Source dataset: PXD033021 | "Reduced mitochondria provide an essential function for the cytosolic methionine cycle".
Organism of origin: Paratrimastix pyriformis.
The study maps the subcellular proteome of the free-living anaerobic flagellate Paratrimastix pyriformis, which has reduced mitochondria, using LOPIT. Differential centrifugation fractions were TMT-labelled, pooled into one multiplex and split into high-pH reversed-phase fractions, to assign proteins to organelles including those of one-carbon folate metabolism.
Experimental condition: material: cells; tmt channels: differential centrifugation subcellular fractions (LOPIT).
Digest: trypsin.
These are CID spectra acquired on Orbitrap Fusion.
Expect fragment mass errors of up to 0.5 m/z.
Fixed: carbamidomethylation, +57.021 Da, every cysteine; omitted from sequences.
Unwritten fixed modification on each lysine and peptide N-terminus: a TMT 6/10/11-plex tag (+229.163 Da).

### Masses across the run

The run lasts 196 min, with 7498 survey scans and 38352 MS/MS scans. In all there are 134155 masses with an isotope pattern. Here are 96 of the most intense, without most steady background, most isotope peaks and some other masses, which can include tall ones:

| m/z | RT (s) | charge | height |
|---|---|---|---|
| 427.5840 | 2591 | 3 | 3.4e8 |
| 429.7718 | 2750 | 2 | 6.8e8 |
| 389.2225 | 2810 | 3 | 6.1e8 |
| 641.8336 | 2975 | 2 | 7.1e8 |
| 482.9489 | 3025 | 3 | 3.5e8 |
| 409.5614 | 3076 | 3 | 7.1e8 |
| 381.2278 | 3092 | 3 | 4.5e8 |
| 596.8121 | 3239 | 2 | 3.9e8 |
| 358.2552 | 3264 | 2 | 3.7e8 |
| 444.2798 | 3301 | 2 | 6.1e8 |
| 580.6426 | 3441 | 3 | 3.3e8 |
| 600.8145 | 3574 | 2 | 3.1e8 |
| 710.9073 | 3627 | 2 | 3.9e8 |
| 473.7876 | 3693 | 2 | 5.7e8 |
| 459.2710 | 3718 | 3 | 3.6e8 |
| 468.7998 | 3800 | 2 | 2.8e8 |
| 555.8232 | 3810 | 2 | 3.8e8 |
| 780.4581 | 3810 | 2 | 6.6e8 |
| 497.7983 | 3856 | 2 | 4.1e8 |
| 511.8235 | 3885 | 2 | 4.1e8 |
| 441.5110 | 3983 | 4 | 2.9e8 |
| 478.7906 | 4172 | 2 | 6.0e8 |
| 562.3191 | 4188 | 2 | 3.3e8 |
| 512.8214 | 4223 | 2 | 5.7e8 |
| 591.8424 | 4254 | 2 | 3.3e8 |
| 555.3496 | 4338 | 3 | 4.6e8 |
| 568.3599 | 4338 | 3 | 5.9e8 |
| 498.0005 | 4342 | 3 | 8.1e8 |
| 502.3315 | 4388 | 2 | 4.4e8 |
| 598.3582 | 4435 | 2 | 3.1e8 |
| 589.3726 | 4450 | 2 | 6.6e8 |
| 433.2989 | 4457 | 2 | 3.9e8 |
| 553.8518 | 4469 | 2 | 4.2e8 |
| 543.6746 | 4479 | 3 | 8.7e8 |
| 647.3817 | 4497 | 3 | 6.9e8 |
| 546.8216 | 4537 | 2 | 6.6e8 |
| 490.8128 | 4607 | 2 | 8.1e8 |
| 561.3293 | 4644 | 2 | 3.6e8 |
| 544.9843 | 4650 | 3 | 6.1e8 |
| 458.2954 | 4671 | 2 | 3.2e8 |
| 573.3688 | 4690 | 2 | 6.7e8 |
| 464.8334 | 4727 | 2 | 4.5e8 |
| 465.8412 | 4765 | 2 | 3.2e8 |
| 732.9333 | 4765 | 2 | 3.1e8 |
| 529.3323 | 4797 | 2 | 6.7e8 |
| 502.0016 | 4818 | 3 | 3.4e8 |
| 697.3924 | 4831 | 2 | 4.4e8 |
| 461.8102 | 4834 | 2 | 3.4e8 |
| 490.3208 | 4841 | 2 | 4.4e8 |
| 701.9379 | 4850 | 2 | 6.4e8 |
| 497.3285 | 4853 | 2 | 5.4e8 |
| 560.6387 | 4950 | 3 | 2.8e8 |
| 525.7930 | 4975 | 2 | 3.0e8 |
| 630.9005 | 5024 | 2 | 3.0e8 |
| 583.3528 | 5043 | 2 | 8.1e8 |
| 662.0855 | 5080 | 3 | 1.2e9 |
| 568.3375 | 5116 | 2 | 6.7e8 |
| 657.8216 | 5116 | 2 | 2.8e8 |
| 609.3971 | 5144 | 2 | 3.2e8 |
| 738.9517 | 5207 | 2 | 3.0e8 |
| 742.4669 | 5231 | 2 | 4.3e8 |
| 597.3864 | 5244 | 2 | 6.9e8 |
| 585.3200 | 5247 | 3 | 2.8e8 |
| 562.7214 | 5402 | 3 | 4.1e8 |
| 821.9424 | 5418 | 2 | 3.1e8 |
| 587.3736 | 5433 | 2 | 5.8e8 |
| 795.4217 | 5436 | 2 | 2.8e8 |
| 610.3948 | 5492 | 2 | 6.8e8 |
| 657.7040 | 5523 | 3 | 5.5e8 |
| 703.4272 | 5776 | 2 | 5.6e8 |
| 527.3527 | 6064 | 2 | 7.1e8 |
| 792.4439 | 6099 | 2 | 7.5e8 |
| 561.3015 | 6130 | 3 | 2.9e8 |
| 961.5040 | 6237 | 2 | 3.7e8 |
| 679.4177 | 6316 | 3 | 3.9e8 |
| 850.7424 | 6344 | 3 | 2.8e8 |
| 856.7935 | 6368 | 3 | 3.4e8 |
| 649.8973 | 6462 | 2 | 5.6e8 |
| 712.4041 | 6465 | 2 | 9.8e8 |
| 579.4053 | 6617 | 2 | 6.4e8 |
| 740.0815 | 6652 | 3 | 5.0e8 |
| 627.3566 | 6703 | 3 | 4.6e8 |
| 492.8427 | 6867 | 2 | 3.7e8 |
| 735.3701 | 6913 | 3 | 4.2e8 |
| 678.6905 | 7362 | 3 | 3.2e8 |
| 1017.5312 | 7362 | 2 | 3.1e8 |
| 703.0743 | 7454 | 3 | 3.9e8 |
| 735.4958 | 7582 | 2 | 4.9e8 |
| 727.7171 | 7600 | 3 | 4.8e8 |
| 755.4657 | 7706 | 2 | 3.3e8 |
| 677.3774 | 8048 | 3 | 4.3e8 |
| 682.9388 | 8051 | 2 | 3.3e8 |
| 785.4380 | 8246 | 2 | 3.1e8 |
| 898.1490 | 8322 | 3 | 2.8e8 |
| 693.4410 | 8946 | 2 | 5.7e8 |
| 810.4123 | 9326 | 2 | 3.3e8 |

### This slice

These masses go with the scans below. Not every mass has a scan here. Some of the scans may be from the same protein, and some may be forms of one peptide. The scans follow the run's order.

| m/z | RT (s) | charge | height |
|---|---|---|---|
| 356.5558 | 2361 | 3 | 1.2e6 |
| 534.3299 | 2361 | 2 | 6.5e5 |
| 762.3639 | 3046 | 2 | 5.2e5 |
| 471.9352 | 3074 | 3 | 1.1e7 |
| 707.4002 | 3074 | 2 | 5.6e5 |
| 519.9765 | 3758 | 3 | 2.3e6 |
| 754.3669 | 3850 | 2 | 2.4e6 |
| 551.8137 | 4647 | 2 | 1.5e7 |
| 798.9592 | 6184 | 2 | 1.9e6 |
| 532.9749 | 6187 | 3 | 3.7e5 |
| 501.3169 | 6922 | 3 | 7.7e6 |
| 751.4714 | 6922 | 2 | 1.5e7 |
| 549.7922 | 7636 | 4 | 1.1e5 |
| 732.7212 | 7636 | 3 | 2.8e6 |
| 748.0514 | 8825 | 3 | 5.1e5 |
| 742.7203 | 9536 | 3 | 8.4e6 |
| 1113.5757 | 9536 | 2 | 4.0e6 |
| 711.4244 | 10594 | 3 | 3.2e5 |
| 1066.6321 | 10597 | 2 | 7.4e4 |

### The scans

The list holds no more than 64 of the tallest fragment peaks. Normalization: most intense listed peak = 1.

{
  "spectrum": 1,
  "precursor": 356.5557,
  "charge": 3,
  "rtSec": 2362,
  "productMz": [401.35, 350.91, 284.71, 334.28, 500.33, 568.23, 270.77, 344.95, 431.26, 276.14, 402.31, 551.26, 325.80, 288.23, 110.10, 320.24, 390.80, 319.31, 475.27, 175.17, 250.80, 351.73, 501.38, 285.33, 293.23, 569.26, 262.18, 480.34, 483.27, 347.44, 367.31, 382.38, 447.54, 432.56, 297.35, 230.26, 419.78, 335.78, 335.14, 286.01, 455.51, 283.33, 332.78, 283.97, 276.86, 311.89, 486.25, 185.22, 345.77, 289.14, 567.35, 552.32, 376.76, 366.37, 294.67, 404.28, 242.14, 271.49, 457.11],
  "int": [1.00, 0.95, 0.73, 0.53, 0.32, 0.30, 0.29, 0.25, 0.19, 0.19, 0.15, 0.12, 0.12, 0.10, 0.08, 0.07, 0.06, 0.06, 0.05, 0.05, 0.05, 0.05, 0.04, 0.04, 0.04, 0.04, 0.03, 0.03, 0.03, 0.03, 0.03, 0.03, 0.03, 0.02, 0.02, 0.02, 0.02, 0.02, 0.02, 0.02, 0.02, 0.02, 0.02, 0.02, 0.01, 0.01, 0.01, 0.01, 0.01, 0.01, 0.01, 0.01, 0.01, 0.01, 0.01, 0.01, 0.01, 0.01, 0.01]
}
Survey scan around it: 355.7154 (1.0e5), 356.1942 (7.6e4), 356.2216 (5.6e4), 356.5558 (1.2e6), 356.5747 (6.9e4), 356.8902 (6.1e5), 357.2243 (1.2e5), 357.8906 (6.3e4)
Match: SNHVLIR [high, 99%]
From: Vesicle-fusing ATPase (PAPYR_9960, A0ABQ8UCR1)
Ions assigned:
y1: 175.17
y2: 288.23
y3: 401.35
y4: 500.33
y4^2+: 250.80
y5^2+: 319.31
b2: 431.26
b3: 568.23
b3^2+: 284.71
b4^2+: 334.28
b5^2+: 390.80
b3-NH3: 551.26
precursor-H2O^3+: 350.91
immonium H: 110.10
y3 13C: 402.31
y4 13C: 501.38
b3-NH3 13C: 552.32
b3 13C: 569.26

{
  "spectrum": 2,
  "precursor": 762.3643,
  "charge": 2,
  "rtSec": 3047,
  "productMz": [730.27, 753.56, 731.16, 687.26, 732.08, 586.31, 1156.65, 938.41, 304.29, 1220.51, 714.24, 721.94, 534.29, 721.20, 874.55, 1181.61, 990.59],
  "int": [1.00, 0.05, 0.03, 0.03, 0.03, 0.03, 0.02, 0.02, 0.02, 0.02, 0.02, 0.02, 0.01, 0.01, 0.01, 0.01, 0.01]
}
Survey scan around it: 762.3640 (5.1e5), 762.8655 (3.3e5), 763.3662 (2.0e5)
Match: LNEAGM[Oxidation]ETEER [fairly high, 90%]
From: Transmembrane protein 16H (PAPYR_3240, A0ABQ8UP45)
Ions assigned:
y2: 304.29
y4: 534.29
y8: 938.41
b3: 586.31
b7: 990.59
b9: 1220.51
precursor-H2O^2+: 753.56

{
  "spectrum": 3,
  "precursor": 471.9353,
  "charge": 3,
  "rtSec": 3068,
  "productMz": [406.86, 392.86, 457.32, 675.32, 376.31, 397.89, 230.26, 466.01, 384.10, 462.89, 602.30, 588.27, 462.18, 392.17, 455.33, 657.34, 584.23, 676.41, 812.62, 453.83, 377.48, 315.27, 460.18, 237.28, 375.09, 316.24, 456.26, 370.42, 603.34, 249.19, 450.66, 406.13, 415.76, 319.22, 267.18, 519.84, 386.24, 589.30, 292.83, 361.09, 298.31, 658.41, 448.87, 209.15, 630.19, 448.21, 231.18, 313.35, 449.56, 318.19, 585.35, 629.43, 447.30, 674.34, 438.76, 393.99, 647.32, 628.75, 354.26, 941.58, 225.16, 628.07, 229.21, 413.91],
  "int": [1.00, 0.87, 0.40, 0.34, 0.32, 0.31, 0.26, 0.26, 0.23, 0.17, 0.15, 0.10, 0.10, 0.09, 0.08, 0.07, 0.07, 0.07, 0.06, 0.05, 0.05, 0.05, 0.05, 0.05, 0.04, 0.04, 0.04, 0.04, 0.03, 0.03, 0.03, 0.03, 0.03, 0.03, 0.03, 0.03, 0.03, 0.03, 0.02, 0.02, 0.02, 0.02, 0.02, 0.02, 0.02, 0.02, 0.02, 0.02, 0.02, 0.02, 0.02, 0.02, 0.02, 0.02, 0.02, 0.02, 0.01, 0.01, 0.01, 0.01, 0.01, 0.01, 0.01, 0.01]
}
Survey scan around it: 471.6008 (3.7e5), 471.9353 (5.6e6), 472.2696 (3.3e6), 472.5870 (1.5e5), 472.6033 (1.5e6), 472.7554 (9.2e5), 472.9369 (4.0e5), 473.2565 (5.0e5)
Match: MLNSHEPK [high, 99%]
From: Vesicle-fusing ATPase (PAPYR_9960, A0ABQ8UCR1)
Ions assigned:
y1: 376.31
y2^2+: 237.28
y3: 602.30
y4^2+: 370.42
b3: 588.27
b4: 675.32
b5^2+: 406.86
b7^2+: 519.84
y2-H2O: 455.33
y3-H2O: 584.23
b4-H2O: 657.34
b5-H2O^2+: 397.89
precursor-H2O^3+: 466.01
y1 13C: 377.48
y3-H2O 13C: 585.35
b3 13C: 589.30
y3 13C: 603.34
b4-H2O 13C: 658.41
b4 13C: 676.41

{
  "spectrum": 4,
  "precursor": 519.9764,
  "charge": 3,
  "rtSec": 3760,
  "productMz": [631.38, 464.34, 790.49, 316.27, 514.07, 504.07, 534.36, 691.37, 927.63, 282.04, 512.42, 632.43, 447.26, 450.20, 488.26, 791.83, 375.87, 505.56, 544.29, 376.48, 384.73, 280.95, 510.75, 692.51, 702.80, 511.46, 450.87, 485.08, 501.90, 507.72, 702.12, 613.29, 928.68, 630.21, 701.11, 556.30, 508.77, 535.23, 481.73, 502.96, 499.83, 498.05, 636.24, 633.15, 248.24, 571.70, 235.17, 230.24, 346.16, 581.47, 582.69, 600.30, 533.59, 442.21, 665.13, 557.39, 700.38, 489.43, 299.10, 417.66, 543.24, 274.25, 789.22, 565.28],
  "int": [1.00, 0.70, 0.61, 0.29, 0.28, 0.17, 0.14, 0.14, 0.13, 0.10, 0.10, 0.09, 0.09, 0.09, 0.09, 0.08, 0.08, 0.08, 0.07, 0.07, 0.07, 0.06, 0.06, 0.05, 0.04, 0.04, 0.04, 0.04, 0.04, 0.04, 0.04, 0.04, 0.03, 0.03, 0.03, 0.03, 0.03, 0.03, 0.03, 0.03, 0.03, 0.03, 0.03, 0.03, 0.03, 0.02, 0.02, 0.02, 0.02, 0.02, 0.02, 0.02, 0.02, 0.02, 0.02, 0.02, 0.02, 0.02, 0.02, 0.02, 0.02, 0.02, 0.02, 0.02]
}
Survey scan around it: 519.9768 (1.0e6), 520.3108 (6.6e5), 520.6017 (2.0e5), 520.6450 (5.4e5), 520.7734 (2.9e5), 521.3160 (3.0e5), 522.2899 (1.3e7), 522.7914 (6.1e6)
Match: NTVFVHPSAK [high, 99%]
From: Vesicle-fusing ATPase (PAPYR_9960, A0ABQ8UCR1)
Ions assigned:
y2: 447.26
y3: 534.36
y4: 631.38
y5^2+: 384.73
y7^2+: 507.72
b3: 544.29
b4: 691.37
b5: 790.49
b6: 927.63
b6^2+: 464.34
b8^2+: 556.30
y5-H2O^2+: 375.87
a1 or y4^2+: 316.27
precursor-H2O^3+: 514.07
y3 13C: 535.23
y4 13C: 632.43
b4 13C: 692.51
b6 13C: 928.68

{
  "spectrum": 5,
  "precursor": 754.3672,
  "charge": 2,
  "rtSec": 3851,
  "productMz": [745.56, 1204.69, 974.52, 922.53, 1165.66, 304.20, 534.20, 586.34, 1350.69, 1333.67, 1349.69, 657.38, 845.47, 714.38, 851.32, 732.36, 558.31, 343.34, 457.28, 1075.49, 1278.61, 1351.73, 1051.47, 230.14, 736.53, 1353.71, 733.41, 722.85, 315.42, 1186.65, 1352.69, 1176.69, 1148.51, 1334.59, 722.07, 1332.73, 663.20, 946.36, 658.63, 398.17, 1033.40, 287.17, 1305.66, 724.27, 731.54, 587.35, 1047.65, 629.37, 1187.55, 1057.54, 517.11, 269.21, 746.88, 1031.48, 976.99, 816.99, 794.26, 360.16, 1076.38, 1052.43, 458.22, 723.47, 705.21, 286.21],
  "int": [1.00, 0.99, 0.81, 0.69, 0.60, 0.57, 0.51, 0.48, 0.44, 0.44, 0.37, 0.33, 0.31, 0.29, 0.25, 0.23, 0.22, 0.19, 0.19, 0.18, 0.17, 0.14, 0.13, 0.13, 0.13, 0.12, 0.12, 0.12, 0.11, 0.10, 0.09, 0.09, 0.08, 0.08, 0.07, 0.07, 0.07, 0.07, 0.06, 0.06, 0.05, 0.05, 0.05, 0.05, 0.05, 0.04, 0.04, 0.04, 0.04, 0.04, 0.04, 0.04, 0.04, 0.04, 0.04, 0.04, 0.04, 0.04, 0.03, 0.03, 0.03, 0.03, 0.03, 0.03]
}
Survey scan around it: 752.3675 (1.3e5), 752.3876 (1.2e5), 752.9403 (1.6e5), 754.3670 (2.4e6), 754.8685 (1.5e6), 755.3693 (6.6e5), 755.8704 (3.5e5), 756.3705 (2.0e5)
Compared with scan 2, the neutral mass is about 15.99 Da lighter. Shared peaks include that scan's b3, y2 and y4. Moved by the same mass: that scan's b7 to 974.52, b9 to 1204.69, y8 to 922.53.
Match: LNEAGMETEER [high, 99%]
From: Transmembrane protein 16H (PAPYR_3240, A0ABQ8UP45)
Ions assigned:
y2: 304.20
y4: 534.20
y5: 663.20
y6: 794.26
y7: 851.32
y8: 922.53
y9: 1051.47
y10: 1165.66
b1: 343.34
b2: 457.28
b3: 586.34
b4: 657.38
b5: 714.38
b6: 845.47
b7: 974.52
b8: 1075.49
b9: 1204.69
b10: 1333.67
y2-H2O: 286.21
y2-NH3: 287.17
y9-H2O: 1033.40
y10-NH3: 1148.51
b8-H2O: 1057.54
b9-H2O: 1186.65
a1: 315.42
a3: 558.31
a4: 629.37
a8: 1047.65
a9: 1176.69
a10: 1305.66
precursor-H2O^2+: 745.56
b2 13C: 458.22
b3 13C: 587.35
y9 13C: 1052.43
b8 13C: 1076.38
b10 13C: 1334.59

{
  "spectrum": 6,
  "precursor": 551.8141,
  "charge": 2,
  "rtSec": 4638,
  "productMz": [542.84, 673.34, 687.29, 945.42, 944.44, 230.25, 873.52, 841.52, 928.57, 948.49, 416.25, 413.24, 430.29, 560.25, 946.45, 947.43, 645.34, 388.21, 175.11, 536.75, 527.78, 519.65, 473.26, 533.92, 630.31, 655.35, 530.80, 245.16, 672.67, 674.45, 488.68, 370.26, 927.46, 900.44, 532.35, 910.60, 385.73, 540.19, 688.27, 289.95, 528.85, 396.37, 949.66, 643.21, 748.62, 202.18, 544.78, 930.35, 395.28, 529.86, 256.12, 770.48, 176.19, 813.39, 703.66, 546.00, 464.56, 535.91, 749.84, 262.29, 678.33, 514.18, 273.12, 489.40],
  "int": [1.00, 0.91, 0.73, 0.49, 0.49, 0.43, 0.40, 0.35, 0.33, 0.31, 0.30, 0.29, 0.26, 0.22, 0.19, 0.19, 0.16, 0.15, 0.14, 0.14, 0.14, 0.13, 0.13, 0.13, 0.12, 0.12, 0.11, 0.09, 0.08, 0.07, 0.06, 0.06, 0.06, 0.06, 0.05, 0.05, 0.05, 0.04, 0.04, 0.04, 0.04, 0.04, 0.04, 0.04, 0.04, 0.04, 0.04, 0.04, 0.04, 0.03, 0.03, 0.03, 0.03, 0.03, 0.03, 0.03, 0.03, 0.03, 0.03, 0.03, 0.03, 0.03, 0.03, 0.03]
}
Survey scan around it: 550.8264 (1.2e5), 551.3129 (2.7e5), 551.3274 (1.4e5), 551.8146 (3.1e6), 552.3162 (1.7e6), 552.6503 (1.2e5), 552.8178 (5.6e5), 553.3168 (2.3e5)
Match: WGSLPASR [high, 99%]
From: Vesicle-fusing ATPase (PAPYR_9960, A0ABQ8UCR1)
Ions assigned:
y1: 175.11
y2: 262.29
y4: 430.29
y6: 630.31
y7: 687.29
b1: 416.25
b2: 473.26
b3: 560.25
b4: 673.34
b5: 770.48
b6: 841.52
b7: 928.57
y2-NH3: 245.16
y4-NH3: 413.24
b4-H2O: 655.35
b7-H2O: 910.60
a1: 388.21
a3: 532.35
a4: 645.34
precursor-H2O^2+: 542.84
b4 13C: 674.45
y7 13C: 688.27

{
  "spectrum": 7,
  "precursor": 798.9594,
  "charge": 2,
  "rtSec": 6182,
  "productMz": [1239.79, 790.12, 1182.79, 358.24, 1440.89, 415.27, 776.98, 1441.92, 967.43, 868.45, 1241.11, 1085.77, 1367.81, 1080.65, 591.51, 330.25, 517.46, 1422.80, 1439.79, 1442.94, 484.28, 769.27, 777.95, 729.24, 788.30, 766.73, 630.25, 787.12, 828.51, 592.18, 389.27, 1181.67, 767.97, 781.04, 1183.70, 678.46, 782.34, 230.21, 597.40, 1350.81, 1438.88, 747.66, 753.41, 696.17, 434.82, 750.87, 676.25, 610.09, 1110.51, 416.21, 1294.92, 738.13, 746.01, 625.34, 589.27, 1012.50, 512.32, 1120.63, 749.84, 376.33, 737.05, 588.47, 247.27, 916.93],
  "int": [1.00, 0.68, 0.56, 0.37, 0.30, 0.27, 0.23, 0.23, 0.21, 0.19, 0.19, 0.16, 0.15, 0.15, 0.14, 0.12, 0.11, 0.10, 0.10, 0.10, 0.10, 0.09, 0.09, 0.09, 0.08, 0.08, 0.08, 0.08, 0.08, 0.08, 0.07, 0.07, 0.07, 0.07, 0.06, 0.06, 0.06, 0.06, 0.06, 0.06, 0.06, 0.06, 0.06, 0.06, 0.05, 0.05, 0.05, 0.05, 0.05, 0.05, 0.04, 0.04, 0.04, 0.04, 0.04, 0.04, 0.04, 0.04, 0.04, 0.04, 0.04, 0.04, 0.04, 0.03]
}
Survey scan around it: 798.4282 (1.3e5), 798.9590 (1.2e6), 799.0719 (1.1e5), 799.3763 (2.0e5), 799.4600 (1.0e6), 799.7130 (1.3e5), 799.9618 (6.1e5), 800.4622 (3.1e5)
Match: QGPPCVVLTLGAR [high, 99%]
From: Ribokinase (PAPYR_3661, A0ABQ8URC1)
Ions assigned:
y5: 517.46
y6: 630.25
y7: 729.24
y8: 828.51
y10: 1085.77
y11: 1182.79
y12: 1239.79
b1: 358.24
b2: 415.27
b3: 512.32
b5: 769.27
b6: 868.45
b7: 967.43
b8: 1080.65
b9: 1181.67
b10: 1294.92
b12: 1422.80
b4-H2O: 591.51
a1: 330.25
a3: 484.28
precursor-H2O^2+: 790.12
y11 13C: 1183.70

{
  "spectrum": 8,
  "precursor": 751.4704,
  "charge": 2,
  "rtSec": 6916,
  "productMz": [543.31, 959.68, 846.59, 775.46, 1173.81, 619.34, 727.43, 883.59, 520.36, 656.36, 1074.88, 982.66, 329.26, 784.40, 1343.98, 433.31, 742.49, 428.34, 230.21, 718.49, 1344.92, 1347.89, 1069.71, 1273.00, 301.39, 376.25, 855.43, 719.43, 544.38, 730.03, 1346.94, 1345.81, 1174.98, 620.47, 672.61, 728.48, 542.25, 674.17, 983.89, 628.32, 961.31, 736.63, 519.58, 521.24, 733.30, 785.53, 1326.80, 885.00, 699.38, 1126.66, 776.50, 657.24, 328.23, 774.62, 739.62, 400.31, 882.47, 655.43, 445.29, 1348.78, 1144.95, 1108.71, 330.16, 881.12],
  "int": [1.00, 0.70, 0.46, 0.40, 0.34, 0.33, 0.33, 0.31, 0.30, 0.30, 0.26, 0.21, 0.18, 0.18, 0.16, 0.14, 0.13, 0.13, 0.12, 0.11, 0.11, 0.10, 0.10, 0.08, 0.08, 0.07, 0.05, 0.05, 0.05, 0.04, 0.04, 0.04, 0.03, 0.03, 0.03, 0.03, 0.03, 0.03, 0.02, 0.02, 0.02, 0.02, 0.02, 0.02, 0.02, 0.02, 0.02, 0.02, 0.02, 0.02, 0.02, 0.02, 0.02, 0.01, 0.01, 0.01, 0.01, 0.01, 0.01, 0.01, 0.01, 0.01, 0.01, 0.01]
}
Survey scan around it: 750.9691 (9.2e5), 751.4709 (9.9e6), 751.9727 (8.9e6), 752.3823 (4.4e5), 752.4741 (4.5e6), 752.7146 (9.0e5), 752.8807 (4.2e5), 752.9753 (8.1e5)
Match: VVDIAGVVSGK [high, 99%]
From: Vesicle-fusing ATPase (PAPYR_9960, A0ABQ8UCR1)
Ions assigned:
y1: 376.25
y2: 433.31
y3: 520.36
y4: 619.34
y5: 718.49
y6: 775.46
y7: 846.59
y8: 959.68
y10: 1173.81
b1: 329.26
b2: 428.34
b3: 543.31
b4: 656.36
b5: 727.43
b6: 784.40
b7: 883.59
b8: 982.66
b9: 1069.71
b10: 1126.66
b10-H2O: 1108.71
a1: 301.39
a2: 400.31
a4: 628.32
precursor-H2O^2+: 742.49
y3 13C: 521.24
b3 13C: 544.38
y4 13C: 620.47
b4 13C: 657.24
y5 13C: 719.43
b5 13C: 728.48
y6 13C: 776.50
b6 13C: 785.53
y10 13C: 1174.98

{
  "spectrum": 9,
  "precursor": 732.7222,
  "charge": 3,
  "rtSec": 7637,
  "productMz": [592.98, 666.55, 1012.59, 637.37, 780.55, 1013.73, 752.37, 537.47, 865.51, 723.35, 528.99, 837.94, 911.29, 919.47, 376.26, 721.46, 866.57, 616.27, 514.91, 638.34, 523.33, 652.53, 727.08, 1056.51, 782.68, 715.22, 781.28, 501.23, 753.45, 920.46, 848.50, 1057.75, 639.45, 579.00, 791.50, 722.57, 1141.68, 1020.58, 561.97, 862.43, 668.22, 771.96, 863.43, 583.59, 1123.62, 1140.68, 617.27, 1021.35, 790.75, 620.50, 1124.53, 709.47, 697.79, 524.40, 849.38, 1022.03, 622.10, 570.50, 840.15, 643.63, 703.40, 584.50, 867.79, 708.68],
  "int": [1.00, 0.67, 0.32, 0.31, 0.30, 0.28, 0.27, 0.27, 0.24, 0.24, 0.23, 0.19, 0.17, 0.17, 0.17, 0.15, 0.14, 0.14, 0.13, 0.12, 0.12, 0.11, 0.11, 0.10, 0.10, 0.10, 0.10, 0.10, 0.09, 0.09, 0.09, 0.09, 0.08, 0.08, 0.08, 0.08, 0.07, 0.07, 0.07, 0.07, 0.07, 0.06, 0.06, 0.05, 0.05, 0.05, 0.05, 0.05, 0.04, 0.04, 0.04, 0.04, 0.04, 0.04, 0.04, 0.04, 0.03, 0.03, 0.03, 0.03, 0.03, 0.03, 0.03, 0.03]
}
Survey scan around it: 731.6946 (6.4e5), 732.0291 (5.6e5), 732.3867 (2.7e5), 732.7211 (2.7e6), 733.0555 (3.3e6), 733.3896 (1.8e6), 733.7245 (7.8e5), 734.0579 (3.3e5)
Match: VGDDVFGHQFLDNFK [high, 99%]
From: Ribokinase (PAPYR_3661, A0ABQ8URC1)
Ions assigned:
y1: 376.26
y2: 523.33
y3: 637.37
y4: 752.37
y5: 865.51
y6: 1012.59
y7: 1140.68
b3: 501.23
b4: 616.27
b6: 862.43
b7: 919.47
b8: 1056.51
b8^2+: 528.99
b9^2+: 592.98
b10^2+: 666.55
b11^2+: 723.35
b12^2+: 780.55
b14^2+: 911.29
y7-NH3: 1123.62
y12^2+ or y5-NH3: 848.50
precursor-H2O^3+: 727.08
y2 13C: 524.40
b4 13C: 617.27
y3 13C: 638.34
y4 13C: 753.45
y5 13C: 866.57
b7 13C: 920.46
y7-NH3 13C: 1124.53

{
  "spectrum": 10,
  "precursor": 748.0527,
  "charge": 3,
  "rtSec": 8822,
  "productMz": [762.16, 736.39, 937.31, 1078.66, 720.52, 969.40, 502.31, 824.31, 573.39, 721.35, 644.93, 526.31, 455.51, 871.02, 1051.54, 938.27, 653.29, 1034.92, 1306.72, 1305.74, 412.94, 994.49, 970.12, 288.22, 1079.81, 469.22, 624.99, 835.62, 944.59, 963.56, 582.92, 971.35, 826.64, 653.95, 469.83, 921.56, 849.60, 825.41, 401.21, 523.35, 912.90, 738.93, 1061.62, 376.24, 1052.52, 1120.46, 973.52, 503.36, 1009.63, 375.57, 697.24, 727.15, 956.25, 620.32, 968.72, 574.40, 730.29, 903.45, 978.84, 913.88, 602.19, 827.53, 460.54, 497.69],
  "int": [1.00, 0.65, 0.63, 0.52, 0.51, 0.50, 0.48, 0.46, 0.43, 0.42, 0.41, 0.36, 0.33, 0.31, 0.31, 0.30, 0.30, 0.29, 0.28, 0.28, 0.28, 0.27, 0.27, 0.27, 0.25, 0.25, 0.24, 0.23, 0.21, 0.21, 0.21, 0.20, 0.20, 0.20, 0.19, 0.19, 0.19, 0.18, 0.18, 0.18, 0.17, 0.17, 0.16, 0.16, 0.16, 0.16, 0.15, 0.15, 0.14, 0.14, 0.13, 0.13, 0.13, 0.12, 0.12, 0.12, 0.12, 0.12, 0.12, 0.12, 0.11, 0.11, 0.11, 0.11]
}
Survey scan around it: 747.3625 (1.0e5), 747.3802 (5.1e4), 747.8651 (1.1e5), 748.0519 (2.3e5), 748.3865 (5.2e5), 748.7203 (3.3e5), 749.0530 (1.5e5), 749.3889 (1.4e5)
Match: FENM[Oxidation]GIGGLDNEFATILR [high, 99%]
From: Vesicle-fusing ATPase (PAPYR_9960, A0ABQ8UCR1)
Ions assigned:
y2: 288.22
y3: 401.21
y4: 502.31
y5: 573.39
y6: 720.52
y7: 849.60
y8: 963.56
y9: 1078.66
y11^2+: 624.99
y12: 1305.74
y12^2+: 653.29
b3: 620.32
b5: 824.31
b7: 994.49
b8: 1051.54
b8^2+: 526.31
b9^2+: 582.92
b11^2+: 697.24
b12^2+: 762.16
b13^2+: 835.62
b14^2+: 871.02
b15^2+: 921.56
b13-H2O^2+: 826.64
y4 13C: 503.36
y5 13C: 574.40
b5 13C: 825.41
b8 13C: 1052.52
y9 13C: 1079.81
y12 13C: 1306.72

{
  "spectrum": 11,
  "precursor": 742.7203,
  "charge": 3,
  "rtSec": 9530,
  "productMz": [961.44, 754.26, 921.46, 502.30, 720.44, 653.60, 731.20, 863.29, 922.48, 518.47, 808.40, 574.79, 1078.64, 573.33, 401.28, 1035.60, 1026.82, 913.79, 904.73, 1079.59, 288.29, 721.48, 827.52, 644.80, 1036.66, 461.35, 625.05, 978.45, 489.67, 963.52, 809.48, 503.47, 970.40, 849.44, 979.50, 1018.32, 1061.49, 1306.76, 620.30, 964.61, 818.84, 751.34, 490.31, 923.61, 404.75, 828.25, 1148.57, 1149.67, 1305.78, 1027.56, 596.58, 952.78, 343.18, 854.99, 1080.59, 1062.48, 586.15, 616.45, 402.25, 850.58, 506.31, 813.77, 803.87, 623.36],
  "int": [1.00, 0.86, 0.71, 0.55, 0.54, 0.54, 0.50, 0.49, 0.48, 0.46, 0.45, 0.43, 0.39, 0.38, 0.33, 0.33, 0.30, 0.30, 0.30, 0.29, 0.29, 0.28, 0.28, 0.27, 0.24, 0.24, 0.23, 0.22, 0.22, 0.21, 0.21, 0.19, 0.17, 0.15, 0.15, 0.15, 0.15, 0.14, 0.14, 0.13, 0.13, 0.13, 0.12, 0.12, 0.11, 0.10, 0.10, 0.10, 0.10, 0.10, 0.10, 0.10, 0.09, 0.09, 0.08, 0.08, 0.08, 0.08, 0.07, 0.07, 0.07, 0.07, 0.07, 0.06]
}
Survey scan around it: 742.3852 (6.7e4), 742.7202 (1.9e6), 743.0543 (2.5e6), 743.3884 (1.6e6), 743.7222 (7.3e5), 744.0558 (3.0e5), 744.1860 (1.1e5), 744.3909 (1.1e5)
Relative to scan 10, this peptide measures about 16.00 Da lighter. The peaks in common include that scan's y5, y6, y7, y8, y9, y11^2+, y12 and y12^2+. Shifted by that mass, divided by the ion's charge: scan 10's b5 to 808.40, b7 to 978.45, b8 to 1035.60, b9^2+ to 574.79, b12^2+ to 754.26.
Match: FENMGIGGLDNEFATILR [high, 99%]
From: Vesicle-fusing ATPase (PAPYR_9960, A0ABQ8UCR1)
Ions assigned:
y2: 288.29
y3: 401.28
y4: 502.30
y5: 573.33
y6: 720.44
y7: 849.44
y8: 963.52
y9: 1078.64
y10^2+: 596.58
y11^2+: 625.05
y12: 1305.78
y12^2+: 653.60
y15^2+: 803.87
b2: 506.31
b3: 620.30
b4: 751.34
b5: 808.40
b6: 921.46
b6^2+: 461.35
b7: 978.45
b8: 1035.60
b9: 1148.57
b9^2+: 574.79
b12^2+: 754.26
b13^2+: 827.52
b14^2+: 863.29
b17^2+: 1026.82
y9-NH3: 1061.49
b10-H2O^2+: 623.36
b7-NH3 or b16-H2O^2+: 961.44
y3 13C: 402.25
y4 13C: 503.47
y6 13C: 721.48
b5 13C: 809.48
y7 13C: 850.58
b6 13C: 922.48
y8 13C: 964.61
b7 13C: 979.50
b8 13C: 1036.66
y9-NH3 13C: 1062.48
y9 13C: 1079.59

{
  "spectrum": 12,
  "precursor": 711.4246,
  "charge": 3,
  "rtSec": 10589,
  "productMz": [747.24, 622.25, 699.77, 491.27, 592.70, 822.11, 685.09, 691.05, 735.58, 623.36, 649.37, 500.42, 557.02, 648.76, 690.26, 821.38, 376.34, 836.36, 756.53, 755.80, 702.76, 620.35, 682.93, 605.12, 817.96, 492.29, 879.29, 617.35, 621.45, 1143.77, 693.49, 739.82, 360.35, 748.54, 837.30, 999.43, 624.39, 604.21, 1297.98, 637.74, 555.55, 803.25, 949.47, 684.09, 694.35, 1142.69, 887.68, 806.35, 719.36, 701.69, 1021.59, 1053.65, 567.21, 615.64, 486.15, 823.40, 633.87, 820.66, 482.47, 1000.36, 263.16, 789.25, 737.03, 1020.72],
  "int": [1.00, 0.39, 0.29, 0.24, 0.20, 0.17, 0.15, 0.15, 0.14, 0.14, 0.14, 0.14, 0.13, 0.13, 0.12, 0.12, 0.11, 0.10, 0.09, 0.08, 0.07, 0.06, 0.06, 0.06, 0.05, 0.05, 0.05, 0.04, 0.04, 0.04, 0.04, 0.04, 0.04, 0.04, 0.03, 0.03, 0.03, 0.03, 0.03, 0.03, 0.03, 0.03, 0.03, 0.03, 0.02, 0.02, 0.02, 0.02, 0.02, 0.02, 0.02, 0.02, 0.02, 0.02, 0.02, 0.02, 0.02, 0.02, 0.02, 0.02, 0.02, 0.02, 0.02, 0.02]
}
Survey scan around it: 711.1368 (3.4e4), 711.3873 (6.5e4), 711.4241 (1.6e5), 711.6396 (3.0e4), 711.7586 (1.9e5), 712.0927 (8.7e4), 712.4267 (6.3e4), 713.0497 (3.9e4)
Match: FLPGVANAIAITIMDK [high, 99%]
From: Transmembrane protein 16H (PAPYR_3240, A0ABQ8UP45)
Ions assigned:
y1: 376.34
y2: 491.27
y3: 622.25
y4: 735.58
y5: 836.36
y6: 949.47
y14^2+: 822.11
b8: 999.43
b8^2+: 500.42
b9^2+: 557.02
b10^2+: 592.70
b11^2+: 649.37
b12^2+: 699.77
b13^2+: 755.80
b14^2+: 821.38
y3-H2O: 604.21
b12-H2O^2+: 690.26
b13-H2O^2+: 747.24
y2 13C: 492.29
y3 13C: 623.36
y5 13C: 837.30
b8 13C: 1000.36

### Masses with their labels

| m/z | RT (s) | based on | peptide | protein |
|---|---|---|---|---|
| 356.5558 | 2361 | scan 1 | SNHVLIR | Vesicle-fusing ATPase (A0ABQ8UCR1) |
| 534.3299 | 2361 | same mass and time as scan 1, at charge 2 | SNHVLIR | Vesicle-fusing ATPase (A0ABQ8UCR1) |
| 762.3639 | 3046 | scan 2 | LNEAGM[Oxidation]ETEER | Transmembrane protein 16H (A0ABQ8UP45) |
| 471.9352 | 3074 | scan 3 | MLNSHEPK | Vesicle-fusing ATPase (A0ABQ8UCR1) |
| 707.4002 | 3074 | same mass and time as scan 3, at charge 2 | MLNSHEPK | Vesicle-fusing ATPase (A0ABQ8UCR1) |
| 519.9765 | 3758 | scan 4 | NTVFVHPSAK | Vesicle-fusing ATPase (A0ABQ8UCR1) |
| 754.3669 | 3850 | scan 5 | LNEAGMETEER | Transmembrane protein 16H (A0ABQ8UP45) |
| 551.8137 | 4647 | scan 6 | WGSLPASR | Vesicle-fusing ATPase (A0ABQ8UCR1) |
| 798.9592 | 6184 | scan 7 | QGPPCVVLTLGAR | Ribokinase (A0ABQ8URC1) |
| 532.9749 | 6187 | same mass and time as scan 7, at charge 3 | QGPPCVVLTLGAR | Ribokinase (A0ABQ8URC1) |
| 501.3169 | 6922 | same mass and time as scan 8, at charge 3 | VVDIAGVVSGK | Vesicle-fusing ATPase (A0ABQ8UCR1) |
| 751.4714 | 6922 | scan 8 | VVDIAGVVSGK | Vesicle-fusing ATPase (A0ABQ8UCR1) |
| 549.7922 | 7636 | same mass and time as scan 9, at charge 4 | VGDDVFGHQFLDNFK | Ribokinase (A0ABQ8URC1) |
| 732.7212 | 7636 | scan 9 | VGDDVFGHQFLDNFK | Ribokinase (A0ABQ8URC1) |
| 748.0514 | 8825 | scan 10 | FENM[Oxidation]GIGGLDNEFATILR | Vesicle-fusing ATPase (A0ABQ8UCR1) |
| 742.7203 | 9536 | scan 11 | FENMGIGGLDNEFATILR | Vesicle-fusing ATPase (A0ABQ8UCR1) |
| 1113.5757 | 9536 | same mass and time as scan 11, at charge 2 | FENMGIGGLDNEFATILR | Vesicle-fusing ATPase (A0ABQ8UCR1) |
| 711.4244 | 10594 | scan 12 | FLPGVANAIAITIMDK | Transmembrane protein 16H (A0ABQ8UP45) |
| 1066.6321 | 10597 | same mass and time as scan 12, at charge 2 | FLPGVANAIAITIMDK | Transmembrane protein 16H (A0ABQ8UP45) |

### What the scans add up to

- Scans 1, 3, 4, 6, 8, 10 and 11: 6 peptides of Vesicle-fusing ATPase (PAPYR_9960, A0ABQ8UCR1). These scans cover residues 459-476, 481-487, 594-604, 660-677 and 721-728 of its 862 residues.
- Scans 2, 5 and 12: 2 peptides of Transmembrane protein 16H (PAPYR_3240, A0ABQ8UP45). These scans cover residues 319-329 and 635-650 of its 1027 residues.
- Scans 7 and 9: 2 peptides of Ribokinase (PAPYR_3661, A0ABQ8URC1). These scans cover residues 62-76 and 216-228 of its 339 residues.